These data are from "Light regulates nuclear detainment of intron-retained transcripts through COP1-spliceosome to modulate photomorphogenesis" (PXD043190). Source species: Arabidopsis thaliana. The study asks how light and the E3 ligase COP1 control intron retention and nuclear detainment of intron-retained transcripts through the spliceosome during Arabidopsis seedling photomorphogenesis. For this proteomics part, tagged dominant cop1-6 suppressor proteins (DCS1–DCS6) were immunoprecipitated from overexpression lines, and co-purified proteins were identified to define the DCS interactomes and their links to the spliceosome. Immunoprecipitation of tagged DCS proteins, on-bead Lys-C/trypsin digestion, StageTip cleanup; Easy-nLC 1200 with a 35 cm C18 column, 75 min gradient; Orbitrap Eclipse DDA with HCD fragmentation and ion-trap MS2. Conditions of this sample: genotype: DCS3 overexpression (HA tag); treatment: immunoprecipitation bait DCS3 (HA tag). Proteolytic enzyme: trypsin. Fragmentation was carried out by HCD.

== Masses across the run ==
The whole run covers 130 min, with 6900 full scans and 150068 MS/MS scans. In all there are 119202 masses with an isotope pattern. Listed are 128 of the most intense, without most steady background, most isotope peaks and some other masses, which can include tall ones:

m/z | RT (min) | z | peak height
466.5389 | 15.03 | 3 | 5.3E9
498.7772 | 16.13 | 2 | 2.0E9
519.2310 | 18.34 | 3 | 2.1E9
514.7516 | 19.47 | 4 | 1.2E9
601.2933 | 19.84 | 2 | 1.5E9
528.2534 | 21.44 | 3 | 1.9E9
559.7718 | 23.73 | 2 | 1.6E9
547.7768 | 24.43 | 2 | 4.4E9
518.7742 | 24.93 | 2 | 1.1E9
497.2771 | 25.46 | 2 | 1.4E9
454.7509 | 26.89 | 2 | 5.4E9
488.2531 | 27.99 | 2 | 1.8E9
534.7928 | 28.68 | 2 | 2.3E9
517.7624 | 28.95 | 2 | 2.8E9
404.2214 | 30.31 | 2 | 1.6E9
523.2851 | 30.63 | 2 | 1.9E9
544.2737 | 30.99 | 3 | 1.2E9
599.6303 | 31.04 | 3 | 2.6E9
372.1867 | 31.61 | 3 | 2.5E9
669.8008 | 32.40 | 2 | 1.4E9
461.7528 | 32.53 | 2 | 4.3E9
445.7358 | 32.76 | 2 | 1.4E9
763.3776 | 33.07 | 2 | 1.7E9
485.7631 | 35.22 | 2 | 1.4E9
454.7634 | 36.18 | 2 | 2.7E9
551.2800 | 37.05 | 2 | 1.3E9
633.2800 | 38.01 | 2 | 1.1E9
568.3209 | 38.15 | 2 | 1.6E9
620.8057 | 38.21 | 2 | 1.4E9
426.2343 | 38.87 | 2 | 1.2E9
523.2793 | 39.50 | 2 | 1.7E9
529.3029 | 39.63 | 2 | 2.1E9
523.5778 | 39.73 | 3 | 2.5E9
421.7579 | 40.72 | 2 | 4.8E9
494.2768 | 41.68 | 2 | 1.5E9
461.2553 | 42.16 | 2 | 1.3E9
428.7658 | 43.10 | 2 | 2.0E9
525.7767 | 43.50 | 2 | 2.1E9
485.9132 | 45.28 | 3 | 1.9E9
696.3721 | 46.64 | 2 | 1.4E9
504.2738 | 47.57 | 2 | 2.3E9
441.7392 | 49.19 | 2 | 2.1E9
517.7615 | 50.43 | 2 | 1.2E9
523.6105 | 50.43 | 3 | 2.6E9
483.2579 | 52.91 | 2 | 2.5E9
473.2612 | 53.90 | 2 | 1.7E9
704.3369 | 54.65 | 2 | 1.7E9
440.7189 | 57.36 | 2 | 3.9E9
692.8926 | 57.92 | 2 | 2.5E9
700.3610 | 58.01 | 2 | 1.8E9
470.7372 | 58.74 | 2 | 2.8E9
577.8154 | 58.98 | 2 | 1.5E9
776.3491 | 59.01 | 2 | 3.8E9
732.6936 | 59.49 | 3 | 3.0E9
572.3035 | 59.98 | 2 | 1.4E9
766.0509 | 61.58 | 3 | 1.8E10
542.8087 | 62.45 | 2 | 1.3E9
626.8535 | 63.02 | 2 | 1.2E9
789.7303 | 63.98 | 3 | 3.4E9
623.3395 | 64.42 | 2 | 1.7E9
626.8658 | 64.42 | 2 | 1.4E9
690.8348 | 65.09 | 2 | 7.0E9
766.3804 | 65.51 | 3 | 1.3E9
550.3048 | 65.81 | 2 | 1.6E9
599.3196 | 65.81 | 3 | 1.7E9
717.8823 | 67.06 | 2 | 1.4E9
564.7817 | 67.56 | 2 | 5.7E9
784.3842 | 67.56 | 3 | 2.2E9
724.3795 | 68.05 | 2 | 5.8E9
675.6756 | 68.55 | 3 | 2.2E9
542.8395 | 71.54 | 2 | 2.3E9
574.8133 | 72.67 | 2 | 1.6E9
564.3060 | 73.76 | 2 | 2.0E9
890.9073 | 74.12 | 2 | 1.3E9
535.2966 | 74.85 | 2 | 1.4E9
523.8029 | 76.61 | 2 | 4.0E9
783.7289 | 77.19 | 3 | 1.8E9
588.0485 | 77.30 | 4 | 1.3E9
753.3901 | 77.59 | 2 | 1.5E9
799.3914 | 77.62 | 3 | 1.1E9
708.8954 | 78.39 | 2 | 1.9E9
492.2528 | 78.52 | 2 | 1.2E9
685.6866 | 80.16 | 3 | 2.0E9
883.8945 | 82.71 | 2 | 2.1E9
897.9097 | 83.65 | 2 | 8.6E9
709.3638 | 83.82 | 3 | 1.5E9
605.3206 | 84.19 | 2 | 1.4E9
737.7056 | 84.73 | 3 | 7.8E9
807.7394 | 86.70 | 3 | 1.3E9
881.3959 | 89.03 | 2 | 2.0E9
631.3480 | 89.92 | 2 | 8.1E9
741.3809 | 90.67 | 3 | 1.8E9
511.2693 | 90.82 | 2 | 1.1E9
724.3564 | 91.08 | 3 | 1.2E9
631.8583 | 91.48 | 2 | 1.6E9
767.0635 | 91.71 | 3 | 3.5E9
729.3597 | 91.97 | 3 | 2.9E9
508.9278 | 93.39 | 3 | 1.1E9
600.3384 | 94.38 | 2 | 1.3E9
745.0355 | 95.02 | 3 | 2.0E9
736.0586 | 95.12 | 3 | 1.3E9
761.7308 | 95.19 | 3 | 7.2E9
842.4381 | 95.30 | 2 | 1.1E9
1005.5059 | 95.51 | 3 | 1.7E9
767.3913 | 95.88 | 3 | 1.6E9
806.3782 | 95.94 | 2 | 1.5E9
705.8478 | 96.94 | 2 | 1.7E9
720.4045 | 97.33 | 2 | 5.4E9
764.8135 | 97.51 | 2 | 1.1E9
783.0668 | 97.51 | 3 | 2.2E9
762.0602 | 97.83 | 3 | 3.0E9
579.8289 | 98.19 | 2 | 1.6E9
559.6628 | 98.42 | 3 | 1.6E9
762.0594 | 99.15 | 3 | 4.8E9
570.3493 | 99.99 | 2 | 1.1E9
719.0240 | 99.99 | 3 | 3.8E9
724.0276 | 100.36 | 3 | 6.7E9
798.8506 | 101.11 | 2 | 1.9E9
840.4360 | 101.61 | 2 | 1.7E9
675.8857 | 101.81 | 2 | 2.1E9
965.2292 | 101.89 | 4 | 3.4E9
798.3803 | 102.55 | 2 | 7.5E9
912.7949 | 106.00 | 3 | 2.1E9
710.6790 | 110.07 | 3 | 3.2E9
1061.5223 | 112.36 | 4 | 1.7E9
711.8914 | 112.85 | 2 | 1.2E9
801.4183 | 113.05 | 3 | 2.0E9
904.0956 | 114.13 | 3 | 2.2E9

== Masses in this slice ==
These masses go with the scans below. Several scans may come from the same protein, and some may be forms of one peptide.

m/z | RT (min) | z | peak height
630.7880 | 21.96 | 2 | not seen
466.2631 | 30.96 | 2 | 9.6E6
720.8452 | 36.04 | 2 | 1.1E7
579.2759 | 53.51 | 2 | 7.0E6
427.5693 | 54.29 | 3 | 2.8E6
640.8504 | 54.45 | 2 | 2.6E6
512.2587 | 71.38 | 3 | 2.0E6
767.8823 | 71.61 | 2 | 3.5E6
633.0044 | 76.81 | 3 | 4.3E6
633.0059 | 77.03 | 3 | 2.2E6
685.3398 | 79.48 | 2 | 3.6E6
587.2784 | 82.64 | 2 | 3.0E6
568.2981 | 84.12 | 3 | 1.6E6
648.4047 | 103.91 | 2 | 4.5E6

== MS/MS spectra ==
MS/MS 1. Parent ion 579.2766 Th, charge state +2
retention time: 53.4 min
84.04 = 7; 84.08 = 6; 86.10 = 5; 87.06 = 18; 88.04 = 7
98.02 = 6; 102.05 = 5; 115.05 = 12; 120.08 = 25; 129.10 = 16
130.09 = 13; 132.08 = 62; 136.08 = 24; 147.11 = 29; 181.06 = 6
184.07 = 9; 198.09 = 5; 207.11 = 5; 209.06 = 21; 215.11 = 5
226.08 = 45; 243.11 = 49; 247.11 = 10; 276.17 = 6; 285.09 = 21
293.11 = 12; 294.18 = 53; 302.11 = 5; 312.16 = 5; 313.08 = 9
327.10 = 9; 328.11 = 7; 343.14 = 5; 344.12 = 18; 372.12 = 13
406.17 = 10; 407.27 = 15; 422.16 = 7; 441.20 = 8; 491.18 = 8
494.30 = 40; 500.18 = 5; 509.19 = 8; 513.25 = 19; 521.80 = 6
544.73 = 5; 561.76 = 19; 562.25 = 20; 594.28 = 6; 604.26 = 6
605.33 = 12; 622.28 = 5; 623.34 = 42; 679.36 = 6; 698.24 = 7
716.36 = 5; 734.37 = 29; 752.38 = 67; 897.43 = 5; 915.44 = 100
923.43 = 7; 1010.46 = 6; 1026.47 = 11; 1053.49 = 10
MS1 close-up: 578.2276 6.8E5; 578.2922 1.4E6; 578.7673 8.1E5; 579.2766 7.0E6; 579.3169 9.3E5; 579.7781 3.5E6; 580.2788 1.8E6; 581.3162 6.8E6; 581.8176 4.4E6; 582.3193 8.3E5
Peptide: NQYEESLFK (confident, 99%)
Source protein: Paired amphipathic helix protein Sin3-like 3 (SNL3, O48686) (or a close relative)
Fragment assignments:
* 147.11 = y1+
* 294.18 = y2+
* 407.27 = y3+
* 494.30 = y4+
* 623.34 = y5+
* 752.38 = y6+
* 915.44 = y7+
* 243.11 = b2+
* 406.17 = b3+
* 129.10 = y1-H2O+
* 130.09 = y1-NH3+
* 276.17 = y2-H2O+
* 605.33 = y5-H2O+
* 734.37 = y6-H2O+
* 897.43 = y7-H2O+
* 1026.47 = y8-NH3+
* 513.25 = y8-H2O++
* 226.08 = b2-NH3+
* 87.06 = a1+
* 215.11 = a2+
* 293.11 = int(YE)
* 422.16 = int(YEE)
* 509.19 = int(YEES)
* 84.04 = imm(E-H2O)
* 84.08 = imm(K-NH3)
* 86.10 = imm(L/I)
* 102.05 = imm(E)
* 120.08 = imm(F)
* 136.08 = imm(Y)

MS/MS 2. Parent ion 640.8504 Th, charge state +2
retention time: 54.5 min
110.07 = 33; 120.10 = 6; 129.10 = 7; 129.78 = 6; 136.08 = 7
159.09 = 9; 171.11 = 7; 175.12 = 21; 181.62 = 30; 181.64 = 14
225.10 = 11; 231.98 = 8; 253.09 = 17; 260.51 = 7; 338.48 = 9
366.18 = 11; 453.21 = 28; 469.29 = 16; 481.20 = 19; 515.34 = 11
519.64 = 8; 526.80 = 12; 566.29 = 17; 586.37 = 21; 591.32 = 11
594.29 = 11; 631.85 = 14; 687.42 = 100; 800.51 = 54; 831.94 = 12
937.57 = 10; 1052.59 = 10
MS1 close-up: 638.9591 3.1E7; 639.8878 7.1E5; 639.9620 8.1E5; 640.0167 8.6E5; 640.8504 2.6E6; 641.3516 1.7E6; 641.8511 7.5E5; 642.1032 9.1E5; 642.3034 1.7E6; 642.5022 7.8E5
Peptide: VEDHLTALNLR (confident, 99%)
Source protein: Paired amphipathic helix protein Sin3-like 3 (SNL3, O48686)
Fragment assignments:
* 175.12 = y1+
* 515.34 = y4+
* 586.37 = y5+
* 687.42 = y6+
* 800.51 = y7+
* 937.57 = y8+
* 469.29 = y8++
* 1052.59 = y9+
* 526.80 = y9++
* 591.32 = y10++
* 481.20 = b4+
* 594.29 = b5+
* 453.21 = a4+
* 566.29 = a5+
* 631.85 = p-H2O++
* 225.10 = int(DH-CO)
* 253.09 = int(DH)
* 366.18 = int(DHL)
* 110.07 = imm(H)

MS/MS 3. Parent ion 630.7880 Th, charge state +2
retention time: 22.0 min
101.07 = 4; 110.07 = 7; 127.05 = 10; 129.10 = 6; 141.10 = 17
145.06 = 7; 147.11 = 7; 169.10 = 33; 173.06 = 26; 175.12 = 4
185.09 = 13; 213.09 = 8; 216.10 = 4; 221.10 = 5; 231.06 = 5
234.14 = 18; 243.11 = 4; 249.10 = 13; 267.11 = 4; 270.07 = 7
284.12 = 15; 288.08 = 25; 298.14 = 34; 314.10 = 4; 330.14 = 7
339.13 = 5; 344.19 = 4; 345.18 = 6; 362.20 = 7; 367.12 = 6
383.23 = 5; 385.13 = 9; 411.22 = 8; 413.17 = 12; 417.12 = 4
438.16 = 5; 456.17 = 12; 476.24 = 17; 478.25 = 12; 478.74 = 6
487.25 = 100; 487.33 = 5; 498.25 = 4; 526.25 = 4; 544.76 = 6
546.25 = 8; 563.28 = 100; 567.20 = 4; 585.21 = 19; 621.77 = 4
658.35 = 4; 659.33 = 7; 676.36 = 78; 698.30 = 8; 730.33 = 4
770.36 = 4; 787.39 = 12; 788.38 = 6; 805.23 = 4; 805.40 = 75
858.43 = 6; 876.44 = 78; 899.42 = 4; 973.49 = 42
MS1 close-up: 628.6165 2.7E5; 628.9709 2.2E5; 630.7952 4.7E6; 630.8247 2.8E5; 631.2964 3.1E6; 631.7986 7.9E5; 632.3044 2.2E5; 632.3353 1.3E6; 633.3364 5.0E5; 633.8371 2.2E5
Peptide: GDDPAEISNQSK (confident, 99%)
Source protein: Paired amphipathic helix protein Sin3-like 3 (SNL3, O48686)
Fragment assignments:
* 147.11 = y1+
* 234.14 = y2+
* 362.20 = y3+
* 476.24 = y4+
* 563.28 = y5+
* 676.36 = y6+
* 805.40 = y7+
* 876.44 = y8+
* 973.49 = y9+
* 487.25 = y9++
* 544.76 = y10++
* 173.06 = b2+
* 288.08 = b3+
* 385.13 = b4+
* 456.17 = b5+
* 585.21 = b6+
* 698.30 = b7+
* 129.10 = y1-H2O+
* 344.19 = y3-H2O+
* 345.18 = y3-NH3+
* 546.25 = y5-NH3+
* 658.35 = y6-H2O+
* 659.33 = y6-NH3+
* 787.39 = y7-H2O+
* 788.38 = y7-NH3+
* 858.43 = y8-H2O+
* 478.25 = y9-H2O++
* 478.74 = y9-NH3++
* 270.07 = b3-H2O+
* 367.12 = b4-H2O+
* 438.16 = b5-H2O+
* 567.20 = b6-H2O+
* 145.06 = a2+
* 141.10 = int(PA-CO)
* 169.10 = int(PA)
* 185.09 = int(DP-CO)
* 213.09 = int(DP)
* 216.10 = int(QS)
* 231.06 = int(DD)
* 243.11 = int(NQ)
* 284.12 = int(DPA)
* 298.14 = int(PAE)
* 330.14 = int(SNQ)
* 411.22 = int(PAEI)
* 413.17 = int(DPAE)
* 498.25 = int(PAEIS)
* 101.07 = imm(Q)

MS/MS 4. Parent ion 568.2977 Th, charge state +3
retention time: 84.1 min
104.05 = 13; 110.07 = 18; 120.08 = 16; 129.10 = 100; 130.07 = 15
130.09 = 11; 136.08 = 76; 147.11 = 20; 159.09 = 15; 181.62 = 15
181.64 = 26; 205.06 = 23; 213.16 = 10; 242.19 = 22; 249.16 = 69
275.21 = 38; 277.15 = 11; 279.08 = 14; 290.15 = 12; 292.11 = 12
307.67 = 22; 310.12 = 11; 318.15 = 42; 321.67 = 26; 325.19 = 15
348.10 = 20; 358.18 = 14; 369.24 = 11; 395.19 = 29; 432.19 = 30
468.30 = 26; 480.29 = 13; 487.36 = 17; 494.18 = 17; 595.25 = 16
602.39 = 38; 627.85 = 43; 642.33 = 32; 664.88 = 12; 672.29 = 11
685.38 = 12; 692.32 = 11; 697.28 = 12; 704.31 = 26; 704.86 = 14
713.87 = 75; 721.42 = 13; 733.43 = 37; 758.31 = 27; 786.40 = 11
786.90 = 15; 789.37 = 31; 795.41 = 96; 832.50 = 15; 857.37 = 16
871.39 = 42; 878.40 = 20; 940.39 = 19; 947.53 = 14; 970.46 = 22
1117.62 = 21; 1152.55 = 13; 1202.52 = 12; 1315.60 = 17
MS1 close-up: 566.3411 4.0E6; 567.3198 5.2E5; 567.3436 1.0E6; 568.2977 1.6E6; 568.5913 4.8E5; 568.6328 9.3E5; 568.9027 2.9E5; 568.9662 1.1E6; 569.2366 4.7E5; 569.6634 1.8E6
Peptide: LYGDHGLDVMDVLKK (confident, 99%)
Source protein: Paired amphipathic helix protein Sin3-like 3 (SNL3, O48686)
Fragment assignments:
* 147.11 = y1+
* 275.21 = y2+
* 487.36 = y4+
* 602.39 = y5+
* 733.43 = y6+
* 832.50 = y7+
* 947.53 = y8+
* 1117.62 = y10+
* 627.85 = y11++
* 713.87 = y13++
* 795.41 = y14++
* 277.15 = b2+
* 871.39 = b8+
* 970.46 = b9+
* 1315.60 = b12+
* 129.10 = y1-H2O+
* 130.09 = y1-NH3+
* 704.86 = y13-H2O++
* 786.40 = y14-H2O++
* 786.90 = y14-NH3++
* 249.16 = a2+
* 213.16 = int(VL)
* 242.19 = int(LK)
* 310.12 = int(GDH)
* 104.05 = imm(M)
* 110.07 = imm(H)
* 136.08 = imm(Y)

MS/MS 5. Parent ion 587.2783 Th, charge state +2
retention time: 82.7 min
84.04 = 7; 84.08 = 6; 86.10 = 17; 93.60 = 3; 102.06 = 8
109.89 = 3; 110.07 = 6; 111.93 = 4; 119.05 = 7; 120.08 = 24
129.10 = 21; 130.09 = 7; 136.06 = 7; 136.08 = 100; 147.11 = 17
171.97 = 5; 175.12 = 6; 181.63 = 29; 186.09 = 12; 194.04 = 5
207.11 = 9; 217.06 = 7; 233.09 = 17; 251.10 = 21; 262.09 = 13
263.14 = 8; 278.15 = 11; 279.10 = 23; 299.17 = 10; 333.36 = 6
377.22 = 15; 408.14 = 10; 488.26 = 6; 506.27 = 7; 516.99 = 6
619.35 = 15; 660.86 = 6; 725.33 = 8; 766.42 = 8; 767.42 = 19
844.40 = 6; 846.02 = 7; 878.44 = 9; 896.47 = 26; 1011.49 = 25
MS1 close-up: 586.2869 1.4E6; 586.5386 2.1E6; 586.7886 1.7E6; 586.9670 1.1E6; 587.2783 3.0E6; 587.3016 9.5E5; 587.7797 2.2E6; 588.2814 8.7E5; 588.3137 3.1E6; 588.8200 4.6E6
Peptide: YDEFLEVMK (confident, 99%)
Source protein: Paired amphipathic helix protein Sin3-like 3 (SNL3, O48686) (or a close relative)
Fragment assignments:
* 147.11 = y1+
* 278.15 = y2+
* 377.22 = y3+
* 506.27 = y4+
* 619.35 = y5+
* 766.42 = y6+
* 279.10 = b2+
* 408.14 = b3+
* 129.10 = y1-H2O+
* 130.09 = y1-NH3+
* 488.26 = y4-H2O+
* 878.44 = y7-NH3+
* 251.10 = a2+
* 84.04 = imm(E-H2O)
* 84.08 = imm(K-NH3)
* 86.10 = imm(L/I)
* 102.06 = imm(E)
* 120.08 = imm(F)
* 136.08 = imm(Y)

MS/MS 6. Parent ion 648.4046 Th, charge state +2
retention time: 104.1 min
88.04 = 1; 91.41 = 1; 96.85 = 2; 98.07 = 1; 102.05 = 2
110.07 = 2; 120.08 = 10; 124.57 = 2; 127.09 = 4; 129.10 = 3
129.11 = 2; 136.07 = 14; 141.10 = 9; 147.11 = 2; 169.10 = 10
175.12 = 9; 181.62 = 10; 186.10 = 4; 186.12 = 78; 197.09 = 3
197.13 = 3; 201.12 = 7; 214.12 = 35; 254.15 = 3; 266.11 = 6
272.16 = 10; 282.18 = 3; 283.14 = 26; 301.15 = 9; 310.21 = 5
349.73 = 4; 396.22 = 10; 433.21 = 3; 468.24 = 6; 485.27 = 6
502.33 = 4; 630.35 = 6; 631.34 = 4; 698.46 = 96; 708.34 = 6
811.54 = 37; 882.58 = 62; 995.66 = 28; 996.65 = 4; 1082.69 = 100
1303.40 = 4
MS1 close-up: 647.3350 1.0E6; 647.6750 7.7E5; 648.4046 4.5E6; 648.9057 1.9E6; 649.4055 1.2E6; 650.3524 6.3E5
Peptide: NVSLALPVILTR (confident, 99%)
Source protein: Paired amphipathic helix protein Sin3-like 3 (SNL3, O48686)
Fragment assignments:
* 175.12 = y1+
* 502.33 = y4+
* 698.46 = y6+
* 349.73 = y6++
* 811.54 = y7+
* 882.58 = y8+
* 995.66 = y9+
* 1082.69 = y10+
* 214.12 = b2+
* 301.15 = b3+
* 485.27 = b5+
* 197.09 = b2-NH3+
* 283.14 = b3-H2O+
* 396.22 = b4-H2O+
* 468.24 = b5-NH3+
* 186.12 = a2+
* 197.13 = int(PV)
* 201.12 = int(SL)
* 254.15 = int(SLA-H2O)
* 272.16 = int(SLA)
* 310.21 = int(LPV)
* 129.11 = imm(R)

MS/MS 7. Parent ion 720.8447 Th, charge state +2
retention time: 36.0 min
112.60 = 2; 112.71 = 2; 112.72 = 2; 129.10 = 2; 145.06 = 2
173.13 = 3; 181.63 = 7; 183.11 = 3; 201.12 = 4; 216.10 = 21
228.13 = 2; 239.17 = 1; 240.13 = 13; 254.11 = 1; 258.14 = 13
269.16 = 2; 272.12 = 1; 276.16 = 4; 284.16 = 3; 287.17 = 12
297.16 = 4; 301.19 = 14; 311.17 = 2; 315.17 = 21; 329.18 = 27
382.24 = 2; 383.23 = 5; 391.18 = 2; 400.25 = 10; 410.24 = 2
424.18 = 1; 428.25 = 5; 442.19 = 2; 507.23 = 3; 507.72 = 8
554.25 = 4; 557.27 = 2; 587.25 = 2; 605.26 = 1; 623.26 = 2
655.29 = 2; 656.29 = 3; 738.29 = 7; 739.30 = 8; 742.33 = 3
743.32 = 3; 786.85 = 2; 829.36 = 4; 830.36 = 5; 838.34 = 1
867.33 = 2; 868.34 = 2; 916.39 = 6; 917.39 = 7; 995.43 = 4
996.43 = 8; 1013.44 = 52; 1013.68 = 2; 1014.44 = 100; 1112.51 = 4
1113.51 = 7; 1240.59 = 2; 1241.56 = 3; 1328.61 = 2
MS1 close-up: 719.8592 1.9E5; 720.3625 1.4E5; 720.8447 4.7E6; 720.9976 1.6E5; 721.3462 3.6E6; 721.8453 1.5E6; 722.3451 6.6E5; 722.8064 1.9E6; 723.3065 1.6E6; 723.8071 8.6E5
Peptide: LSGAVPSSSTYDEK (confident, 99%)
Source protein: Paired amphipathic helix protein Sin3-like 3 (SNL3, O48686)
Fragment assignments:
* 276.16 = y2+
* 391.18 = y3+
* 554.25 = y4+
* 655.29 = y5+
* 742.33 = y6+
* 829.36 = y7+
* 916.39 = y8+
* 1013.44 = y9+
* 507.23 = y9++
* 1112.51 = y10+
* 1240.59 = y12+
* 201.12 = b2+
* 258.14 = b3+
* 329.18 = b4+
* 428.25 = b5+
* 129.10 = y1-H2O+
* 995.43 = y9-H2O+
* 183.11 = b2-H2O+
* 240.13 = b3-H2O+
* 311.17 = b4-H2O+
* 410.24 = b5-H2O+
* 173.13 = a2+
* 301.19 = a4+
* 400.25 = a5+
* 216.10 = int(SGA)
* 228.13 = int(GAV)
* 254.11 = int(PSS-H2O)
* 272.12 = int(PSS)
* 284.16 = int(VPS)
* 315.17 = int(SGAV)

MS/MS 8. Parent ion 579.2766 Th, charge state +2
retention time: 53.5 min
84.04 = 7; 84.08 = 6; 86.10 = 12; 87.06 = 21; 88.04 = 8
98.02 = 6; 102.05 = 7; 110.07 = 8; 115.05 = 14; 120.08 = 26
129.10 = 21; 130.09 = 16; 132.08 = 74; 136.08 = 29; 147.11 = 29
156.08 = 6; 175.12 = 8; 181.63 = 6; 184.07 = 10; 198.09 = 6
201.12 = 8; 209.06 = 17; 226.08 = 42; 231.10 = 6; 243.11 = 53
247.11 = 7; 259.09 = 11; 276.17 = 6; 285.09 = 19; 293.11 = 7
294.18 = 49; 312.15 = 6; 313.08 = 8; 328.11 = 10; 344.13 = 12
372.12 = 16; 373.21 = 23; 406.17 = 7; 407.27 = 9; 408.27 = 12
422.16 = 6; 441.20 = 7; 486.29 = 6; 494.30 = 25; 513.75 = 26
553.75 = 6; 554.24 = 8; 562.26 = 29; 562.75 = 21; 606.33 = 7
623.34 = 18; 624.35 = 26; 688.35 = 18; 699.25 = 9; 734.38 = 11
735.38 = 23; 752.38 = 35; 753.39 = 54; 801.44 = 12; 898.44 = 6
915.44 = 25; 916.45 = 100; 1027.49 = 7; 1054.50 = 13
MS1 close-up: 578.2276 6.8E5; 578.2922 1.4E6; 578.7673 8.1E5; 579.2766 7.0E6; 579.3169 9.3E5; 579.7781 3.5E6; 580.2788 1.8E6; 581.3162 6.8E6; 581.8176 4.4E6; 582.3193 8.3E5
Same precursor as scan 1 and at about the same time. Shared peaks include scan 1's b3+, y1+, y2+, y3+, y4+, y5+, y6+ and y7+.
Peptide: NQYEESLFK (confident, 99%)
Source protein: Paired amphipathic helix protein Sin3-like 3 (SNL3, O48686) (or a close relative)
Fragment assignments:
* 147.11 = y1+
* 294.18 = y2+
* 407.27 = y3+
* 494.30 = y4+
* 623.34 = y5+
* 752.38 = y6+
* 915.44 = y7+
* 243.11 = b2+
* 406.17 = b3+
* 129.10 = y1-H2O+
* 130.09 = y1-NH3+
* 276.17 = y2-H2O+
* 734.38 = y6-H2O+
* 226.08 = b2-NH3+
* 87.06 = a1+
* 422.16 = int(YEE)
* 84.04 = imm(E-H2O)
* 84.08 = imm(K-NH3)
* 86.10 = imm(L/I)
* 102.05 = imm(E)
* 120.08 = imm(F)
* 136.08 = imm(Y)

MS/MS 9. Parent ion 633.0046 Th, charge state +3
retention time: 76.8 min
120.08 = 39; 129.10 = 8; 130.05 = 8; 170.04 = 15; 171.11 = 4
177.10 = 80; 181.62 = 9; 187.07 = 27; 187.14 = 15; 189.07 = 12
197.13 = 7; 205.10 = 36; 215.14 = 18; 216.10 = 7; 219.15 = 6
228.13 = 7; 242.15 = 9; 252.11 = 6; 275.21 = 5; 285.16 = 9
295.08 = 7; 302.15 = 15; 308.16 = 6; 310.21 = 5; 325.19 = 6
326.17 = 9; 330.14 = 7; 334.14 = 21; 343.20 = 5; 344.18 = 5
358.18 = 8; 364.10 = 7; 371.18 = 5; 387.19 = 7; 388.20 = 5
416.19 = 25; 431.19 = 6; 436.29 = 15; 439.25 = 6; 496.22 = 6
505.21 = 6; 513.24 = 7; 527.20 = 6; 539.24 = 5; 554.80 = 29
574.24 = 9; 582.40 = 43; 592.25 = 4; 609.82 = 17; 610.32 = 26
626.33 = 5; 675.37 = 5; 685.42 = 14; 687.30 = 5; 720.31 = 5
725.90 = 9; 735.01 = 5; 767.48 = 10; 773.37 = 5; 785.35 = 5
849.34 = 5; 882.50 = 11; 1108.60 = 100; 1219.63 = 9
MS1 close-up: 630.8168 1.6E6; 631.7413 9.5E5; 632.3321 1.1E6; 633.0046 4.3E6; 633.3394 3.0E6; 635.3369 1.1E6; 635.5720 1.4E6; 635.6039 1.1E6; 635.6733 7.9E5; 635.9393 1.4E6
Peptide: GFEITLQPEDGQPPLKK (confident, 99%)
Source protein: Paired amphipathic helix protein Sin3-like 3 (SNL3, O48686)
Fragment assignments:
* 275.21 = y2+
* 582.40 = y5+
* 767.48 = y7+
* 882.50 = y8+
* 1108.60 = y10+
* 554.80 = y10++
* 675.37 = y12++
* 725.90 = y13++
* 205.10 = b2+
* 334.14 = b3+
* 129.10 = y1-H2O+
* 1219.63 = y11-NH3+
* 609.82 = y11-H2O++
* 610.32 = y11-NH3++
* 177.10 = a2+
* 187.14 = int(IT-CO)
* 197.13 = int(IT-H2O)
* 215.14 = int(IT)
* 242.15 = int(LQ)
* 326.17 = int(EIT-H2O)
* 344.18 = int(EIT)
* 436.29 = int(PPLK)
* 527.20 = int(PEDGQ)
* 120.08 = imm(F)

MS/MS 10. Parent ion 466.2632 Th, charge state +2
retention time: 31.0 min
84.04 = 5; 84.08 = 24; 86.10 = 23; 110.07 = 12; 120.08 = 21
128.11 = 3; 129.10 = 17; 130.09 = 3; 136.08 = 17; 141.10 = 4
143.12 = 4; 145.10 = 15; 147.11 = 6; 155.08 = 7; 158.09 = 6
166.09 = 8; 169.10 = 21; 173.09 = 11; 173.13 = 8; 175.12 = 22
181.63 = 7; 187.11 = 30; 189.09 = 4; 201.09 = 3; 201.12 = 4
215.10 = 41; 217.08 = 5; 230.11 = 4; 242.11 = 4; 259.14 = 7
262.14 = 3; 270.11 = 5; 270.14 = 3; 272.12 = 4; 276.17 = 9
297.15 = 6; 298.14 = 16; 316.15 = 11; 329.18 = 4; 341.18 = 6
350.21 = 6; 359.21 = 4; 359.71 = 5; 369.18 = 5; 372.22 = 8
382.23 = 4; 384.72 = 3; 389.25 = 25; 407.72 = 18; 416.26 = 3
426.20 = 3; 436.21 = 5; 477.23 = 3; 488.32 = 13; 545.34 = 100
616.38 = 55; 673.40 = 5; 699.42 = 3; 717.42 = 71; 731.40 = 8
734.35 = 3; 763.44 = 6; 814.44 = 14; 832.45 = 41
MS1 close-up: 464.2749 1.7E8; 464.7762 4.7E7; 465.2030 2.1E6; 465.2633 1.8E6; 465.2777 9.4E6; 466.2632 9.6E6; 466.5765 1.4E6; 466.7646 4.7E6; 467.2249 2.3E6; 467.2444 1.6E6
Peptide: VDTAGVITR (confident, 99%)
Source protein: Paired amphipathic helix protein Sin3-like 3 (SNL3, O48686)
Fragment assignments:
* 175.12 = y1+
* 276.17 = y2+
* 389.25 = y3+
* 488.32 = y4+
* 545.34 = y5+
* 616.38 = y6+
* 717.42 = y7+
* 832.45 = y8+
* 215.10 = b2+
* 316.15 = b3+
* 158.09 = y1-NH3+
* 259.14 = y2-NH3+
* 372.22 = y3-NH3+
* 699.42 = y7-H2O+
* 350.21 = y7-H2O++
* 814.44 = y8-H2O+
* 407.72 = y8-H2O++
* 298.14 = b3-H2O+
* 369.18 = b4-H2O+
* 426.20 = b5-H2O+
* 187.11 = a2+
* 145.10 = int(TA-CO)
* 155.08 = int(TA-H2O)
* 173.09 = int(TA)
* 189.09 = int(DT-CO)
* 217.08 = int(DT)
* 230.11 = int(TAG)
* 329.18 = int(TAGV)
* 86.10 = imm(L/I)

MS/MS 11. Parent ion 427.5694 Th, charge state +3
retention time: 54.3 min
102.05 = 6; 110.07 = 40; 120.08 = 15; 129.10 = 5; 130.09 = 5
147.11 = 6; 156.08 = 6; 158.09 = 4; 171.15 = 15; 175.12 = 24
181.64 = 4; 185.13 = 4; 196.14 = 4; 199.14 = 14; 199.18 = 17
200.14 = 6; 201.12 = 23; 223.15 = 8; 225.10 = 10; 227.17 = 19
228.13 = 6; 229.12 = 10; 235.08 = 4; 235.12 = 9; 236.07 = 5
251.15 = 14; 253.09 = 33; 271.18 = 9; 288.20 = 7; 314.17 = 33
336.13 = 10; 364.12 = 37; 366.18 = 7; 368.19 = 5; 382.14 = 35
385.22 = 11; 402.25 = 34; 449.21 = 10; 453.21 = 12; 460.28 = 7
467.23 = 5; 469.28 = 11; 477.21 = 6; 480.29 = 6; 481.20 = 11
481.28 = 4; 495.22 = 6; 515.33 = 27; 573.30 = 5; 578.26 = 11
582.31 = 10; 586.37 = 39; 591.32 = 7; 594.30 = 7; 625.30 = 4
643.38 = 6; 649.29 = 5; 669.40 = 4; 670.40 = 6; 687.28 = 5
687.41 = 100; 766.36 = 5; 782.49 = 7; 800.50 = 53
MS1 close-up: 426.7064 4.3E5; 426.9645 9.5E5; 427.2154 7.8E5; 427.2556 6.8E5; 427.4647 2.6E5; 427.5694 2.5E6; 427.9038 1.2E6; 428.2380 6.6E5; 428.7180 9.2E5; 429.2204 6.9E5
Same neutral mass as scan 2, in a different charge state and at about the same time. Recurring here: scan 2's b4+, y1+, y4+, y5+, y6+, y7+, y8++ and y10++.
Peptide: VEDHLTALNLR (confident, 99%)
Source protein: Paired amphipathic helix protein Sin3-like 3 (SNL3, O48686)
Fragment assignments:
* 175.12 = y1+
* 288.20 = y2+
* 402.25 = y3+
* 515.33 = y4+
* 586.37 = y5+
* 687.41 = y6+
* 800.50 = y7+
* 469.28 = y8++
* 591.32 = y10++
* 229.12 = b2+
* 481.20 = b4+
* 158.09 = y1-NH3+
* 271.18 = y2-NH3+
* 385.22 = y3-NH3+
* 669.40 = y6-H2O+
* 782.49 = y7-H2O+
* 460.28 = y8-H2O++
* 582.31 = y10-H2O++
* 201.12 = a2+
* 453.21 = a4+
* 185.13 = int(AL)
* 200.14 = int(LN-CO)
* 223.15 = int(HL-CO)
* 225.10 = int(DH-CO)
* 228.13 = int(LN)
* 251.15 = int(HL)
* 253.09 = int(DH)
* 364.12 = int(EDH-H2O)
* 366.18 = int(DHL)
* 382.14 = int(EDH)
* 467.23 = int(DHLT)
* 495.22 = int(EDHL)
* 102.05 = imm(E)
* 110.07 = imm(H)

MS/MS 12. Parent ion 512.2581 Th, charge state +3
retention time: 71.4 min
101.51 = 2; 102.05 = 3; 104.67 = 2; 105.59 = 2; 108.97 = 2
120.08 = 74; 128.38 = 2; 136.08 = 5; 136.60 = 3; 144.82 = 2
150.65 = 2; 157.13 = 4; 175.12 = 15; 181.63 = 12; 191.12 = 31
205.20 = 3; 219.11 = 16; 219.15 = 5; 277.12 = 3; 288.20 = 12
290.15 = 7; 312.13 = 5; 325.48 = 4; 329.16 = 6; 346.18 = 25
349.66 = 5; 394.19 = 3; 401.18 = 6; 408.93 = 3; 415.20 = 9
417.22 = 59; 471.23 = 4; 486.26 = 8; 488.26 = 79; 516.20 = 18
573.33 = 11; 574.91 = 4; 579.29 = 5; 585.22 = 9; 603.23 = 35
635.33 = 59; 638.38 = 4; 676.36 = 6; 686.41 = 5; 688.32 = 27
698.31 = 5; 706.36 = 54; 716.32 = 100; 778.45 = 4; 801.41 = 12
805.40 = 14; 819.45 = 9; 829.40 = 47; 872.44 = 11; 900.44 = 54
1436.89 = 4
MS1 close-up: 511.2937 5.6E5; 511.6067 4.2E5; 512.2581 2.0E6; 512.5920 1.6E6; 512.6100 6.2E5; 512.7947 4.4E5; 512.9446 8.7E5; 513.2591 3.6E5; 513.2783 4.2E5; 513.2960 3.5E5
Peptide: REDDSLLAFAAGNR (confident, 99%)
Source protein: Paired amphipathic helix protein Sin3-like 3 (SNL3, O48686)
Fragment assignments:
* 175.12 = y1+
* 346.18 = y3+
* 417.22 = y4+
* 488.26 = y5+
* 635.33 = y6+
* 706.36 = y7+
* 819.45 = y8+
* 401.18 = b3+
* 516.20 = b4+
* 603.23 = b5+
* 716.32 = b6+
* 829.40 = b7+
* 415.20 = b7++
* 900.44 = b8+
* 329.16 = y3-NH3+
* 471.23 = y5-NH3+
* 585.22 = b5-H2O+
* 698.31 = b6-H2O+
* 349.66 = b6-H2O++
* 688.32 = a6+
* 801.41 = a7+
* 872.44 = a8+
* 191.12 = int(AF-CO)
* 219.11 = int(AF)
* 290.15 = int(AFA)
* 102.05 = imm(E)
* 120.08 = imm(F)

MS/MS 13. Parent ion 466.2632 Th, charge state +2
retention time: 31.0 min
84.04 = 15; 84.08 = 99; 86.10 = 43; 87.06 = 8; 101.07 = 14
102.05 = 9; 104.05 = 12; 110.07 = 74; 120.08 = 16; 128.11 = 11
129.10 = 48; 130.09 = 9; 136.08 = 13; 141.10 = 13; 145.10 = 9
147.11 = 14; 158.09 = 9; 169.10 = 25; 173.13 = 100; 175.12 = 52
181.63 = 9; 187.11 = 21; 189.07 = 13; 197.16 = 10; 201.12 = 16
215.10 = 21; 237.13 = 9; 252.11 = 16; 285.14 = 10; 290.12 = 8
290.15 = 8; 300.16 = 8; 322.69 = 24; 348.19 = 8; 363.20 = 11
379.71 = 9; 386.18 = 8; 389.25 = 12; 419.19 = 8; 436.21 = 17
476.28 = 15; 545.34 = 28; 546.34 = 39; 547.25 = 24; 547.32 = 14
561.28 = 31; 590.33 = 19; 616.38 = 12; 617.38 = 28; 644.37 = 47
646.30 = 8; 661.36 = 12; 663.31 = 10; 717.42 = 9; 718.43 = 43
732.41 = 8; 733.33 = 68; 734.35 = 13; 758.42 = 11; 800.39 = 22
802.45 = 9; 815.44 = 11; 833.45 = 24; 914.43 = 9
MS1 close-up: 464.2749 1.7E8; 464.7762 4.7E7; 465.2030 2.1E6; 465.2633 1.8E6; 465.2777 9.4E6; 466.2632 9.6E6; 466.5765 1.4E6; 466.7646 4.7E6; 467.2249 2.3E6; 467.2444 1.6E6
Same precursor as scan 10 and at about the same time. The peaks in common include that scan's b2+, y1+, y3+, y5+, y6+ and y7+.
Peptide: VDTAGVITR (confident, 98%)
Source protein: Paired amphipathic helix protein Sin3-like 3 (SNL3, O48686)
Fragment assignments:
* 175.12 = y1+
* 389.25 = y3+
* 545.34 = y5+
* 616.38 = y6+
* 717.42 = y7+
* 215.10 = b2+
* 158.09 = y1-NH3+
* 187.11 = a2+
* 86.10 = imm(L/I)

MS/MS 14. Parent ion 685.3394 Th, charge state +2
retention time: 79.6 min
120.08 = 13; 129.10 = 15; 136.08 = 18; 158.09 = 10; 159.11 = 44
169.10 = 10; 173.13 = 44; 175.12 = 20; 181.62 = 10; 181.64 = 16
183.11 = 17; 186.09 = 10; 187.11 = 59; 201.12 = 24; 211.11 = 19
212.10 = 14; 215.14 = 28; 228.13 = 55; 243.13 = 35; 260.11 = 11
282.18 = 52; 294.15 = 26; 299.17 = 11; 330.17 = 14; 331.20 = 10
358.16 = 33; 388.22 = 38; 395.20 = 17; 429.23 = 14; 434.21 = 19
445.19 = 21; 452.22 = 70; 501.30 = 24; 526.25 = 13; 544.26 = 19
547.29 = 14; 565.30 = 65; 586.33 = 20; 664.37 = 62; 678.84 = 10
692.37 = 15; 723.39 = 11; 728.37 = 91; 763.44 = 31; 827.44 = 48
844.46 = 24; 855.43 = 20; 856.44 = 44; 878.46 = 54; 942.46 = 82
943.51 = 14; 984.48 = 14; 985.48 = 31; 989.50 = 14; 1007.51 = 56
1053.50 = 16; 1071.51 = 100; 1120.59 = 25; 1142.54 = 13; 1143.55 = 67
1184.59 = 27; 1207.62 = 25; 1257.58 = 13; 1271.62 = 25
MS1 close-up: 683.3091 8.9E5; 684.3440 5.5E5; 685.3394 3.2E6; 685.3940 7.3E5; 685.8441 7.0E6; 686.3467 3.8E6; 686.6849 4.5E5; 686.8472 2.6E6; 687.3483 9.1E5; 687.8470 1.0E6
Peptide: LNASEYQEFLR (confident, 99%)
Source protein: Paired amphipathic helix protein Sin3-like 3 (SNL3, O48686)
Fragment assignments:
* 175.12 = y1+
* 692.37 = y5+
* 855.43 = y6+
* 984.48 = y7+
* 1071.51 = y8+
* 1142.54 = y9+
* 228.13 = b2+
* 299.17 = b3+
* 158.09 = y1-NH3+
* 547.29 = y4-NH3+
* 1053.50 = y8-H2O+
* 211.11 = b2-NH3+
* 120.08 = imm(F)
* 136.08 = imm(Y)

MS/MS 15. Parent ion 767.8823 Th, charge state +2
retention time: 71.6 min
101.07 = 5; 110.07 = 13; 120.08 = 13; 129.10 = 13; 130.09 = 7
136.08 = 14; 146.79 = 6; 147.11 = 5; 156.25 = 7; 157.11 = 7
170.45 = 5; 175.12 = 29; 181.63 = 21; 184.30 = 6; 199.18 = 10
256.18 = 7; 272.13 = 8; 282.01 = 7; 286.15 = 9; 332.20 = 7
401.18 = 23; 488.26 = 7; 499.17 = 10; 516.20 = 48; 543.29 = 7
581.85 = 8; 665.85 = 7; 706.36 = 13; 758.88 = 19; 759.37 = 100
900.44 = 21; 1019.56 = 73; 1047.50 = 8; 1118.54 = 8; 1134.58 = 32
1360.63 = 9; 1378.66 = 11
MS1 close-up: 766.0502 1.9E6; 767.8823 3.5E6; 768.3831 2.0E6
Same neutral mass as scan 12, in a different charge state and at about the same time. Shared peaks include that scan's b3+, b4+, b8+, y1+, y5+ and y7+.
Peptide: REDDSLLAFAAGNR (confident, 99%)
Source protein: Paired amphipathic helix protein Sin3-like 3 (SNL3, O48686)
Fragment assignments:
* 175.12 = y1+
* 488.26 = y5+
* 706.36 = y7+
* 1019.56 = y10+
* 1134.58 = y11+
* 1378.66 = y13+
* 286.15 = b2+
* 401.18 = b3+
* 516.20 = b4+
* 900.44 = b8+
* 1047.50 = b9+
* 1118.54 = b10+
* 1360.63 = b13+
* 157.11 = y1-H2O+
* 272.13 = y2-NH3+
* 499.17 = b4-NH3+
* 758.88 = p-H2O++
* 759.37 = p-NH3++
* 120.08 = imm(F)

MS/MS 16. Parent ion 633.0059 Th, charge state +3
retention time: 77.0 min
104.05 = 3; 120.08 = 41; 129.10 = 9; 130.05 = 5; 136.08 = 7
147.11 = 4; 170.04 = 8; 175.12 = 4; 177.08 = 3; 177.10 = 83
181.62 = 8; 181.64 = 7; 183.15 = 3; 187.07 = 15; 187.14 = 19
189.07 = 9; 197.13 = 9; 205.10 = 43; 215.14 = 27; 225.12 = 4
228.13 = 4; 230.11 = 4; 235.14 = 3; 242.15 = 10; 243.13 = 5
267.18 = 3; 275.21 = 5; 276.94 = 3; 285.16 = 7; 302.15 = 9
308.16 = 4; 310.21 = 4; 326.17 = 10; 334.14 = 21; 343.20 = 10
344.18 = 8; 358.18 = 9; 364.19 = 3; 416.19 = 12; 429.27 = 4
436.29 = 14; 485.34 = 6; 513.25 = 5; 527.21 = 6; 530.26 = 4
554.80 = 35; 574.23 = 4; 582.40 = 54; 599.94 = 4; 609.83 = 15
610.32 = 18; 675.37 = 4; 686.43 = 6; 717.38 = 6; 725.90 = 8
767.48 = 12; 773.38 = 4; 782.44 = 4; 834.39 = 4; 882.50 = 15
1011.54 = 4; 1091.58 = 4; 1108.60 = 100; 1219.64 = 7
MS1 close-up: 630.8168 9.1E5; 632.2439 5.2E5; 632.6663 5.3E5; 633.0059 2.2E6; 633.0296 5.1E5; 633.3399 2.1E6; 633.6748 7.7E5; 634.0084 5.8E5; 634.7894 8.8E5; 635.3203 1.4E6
The same precursor as scan 9 and at about the same time. Recurring here: scan 9's y2+, y5+, y7+, y8+, y10+, y10++, y12++ and y13++.
Peptide: GFEITLQPEDGQPPLKK (confident, 99%)
Source protein: Paired amphipathic helix protein Sin3-like 3 (SNL3, O48686)
Fragment assignments:
* 147.11 = y1+
* 275.21 = y2+
* 485.34 = y4+
* 582.40 = y5+
* 767.48 = y7+
* 882.50 = y8+
* 1011.54 = y9+
* 1108.60 = y10+
* 554.80 = y10++
* 675.37 = y12++
* 725.90 = y13++
* 782.44 = y14++
* 205.10 = b2+
* 334.14 = b3+
* 129.10 = y1-H2O+
* 1091.58 = y10-NH3+
* 1219.64 = y11-NH3+
* 609.83 = y11-H2O++
* 610.32 = y11-NH3++
* 717.38 = y13-NH3++
* 530.26 = b5-H2O+
* 177.10 = a2+
* 187.14 = int(IT-CO)
* 197.13 = int(IT-H2O)
* 215.14 = int(IT)
* 225.12 = int(EI-H2O)
* 242.15 = int(LQ)
* 243.13 = int(EI)
* 326.17 = int(EIT-H2O)
* 343.20 = int(TLQ)
* 344.18 = int(EIT)
* 436.29 = int(PPLK)
* 120.08 = imm(F)

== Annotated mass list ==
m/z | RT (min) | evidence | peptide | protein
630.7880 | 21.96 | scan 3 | GDDPAEISNQSK | SNL3
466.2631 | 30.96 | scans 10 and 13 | VDTAGVITR | SNL3
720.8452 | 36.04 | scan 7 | LSGAVPSSSTYDEK | SNL3
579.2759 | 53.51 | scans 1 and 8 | NQYEESLFK | SNL3 (or a close relative)
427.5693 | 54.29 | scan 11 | VEDHLTALNLR | SNL3
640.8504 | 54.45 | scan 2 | VEDHLTALNLR | SNL3
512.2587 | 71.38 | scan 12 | REDDSLLAFAAGNR | SNL3
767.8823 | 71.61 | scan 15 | REDDSLLAFAAGNR | SNL3
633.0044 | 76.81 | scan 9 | GFEITLQPEDGQPPLKK | SNL3
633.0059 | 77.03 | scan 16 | GFEITLQPEDGQPPLKK | SNL3
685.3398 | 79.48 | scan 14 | LNASEYQEFLR | SNL3
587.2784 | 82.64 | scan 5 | YDEFLEVMK | SNL3 (or a close relative)
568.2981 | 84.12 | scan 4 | LYGDHGLDVMDVLKK | SNL3
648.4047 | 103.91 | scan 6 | NVSLALPVILTR | SNL3

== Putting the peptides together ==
- Scans 1, 2, 3, 4, 5, 6, 7, 8, 9, 10, 11, 12, 13, 14, 15 and 16: 11 peptides of Paired amphipathic helix protein Sin3-like 3 (SNL3, O48686). These scans cover residues 33-41, 48-56, 78-94, 256-281, 301-311, 479-487, 529-539, 544-570 and 633-646 of its 1330 residues. 2 of the peptides could also come from a close relative.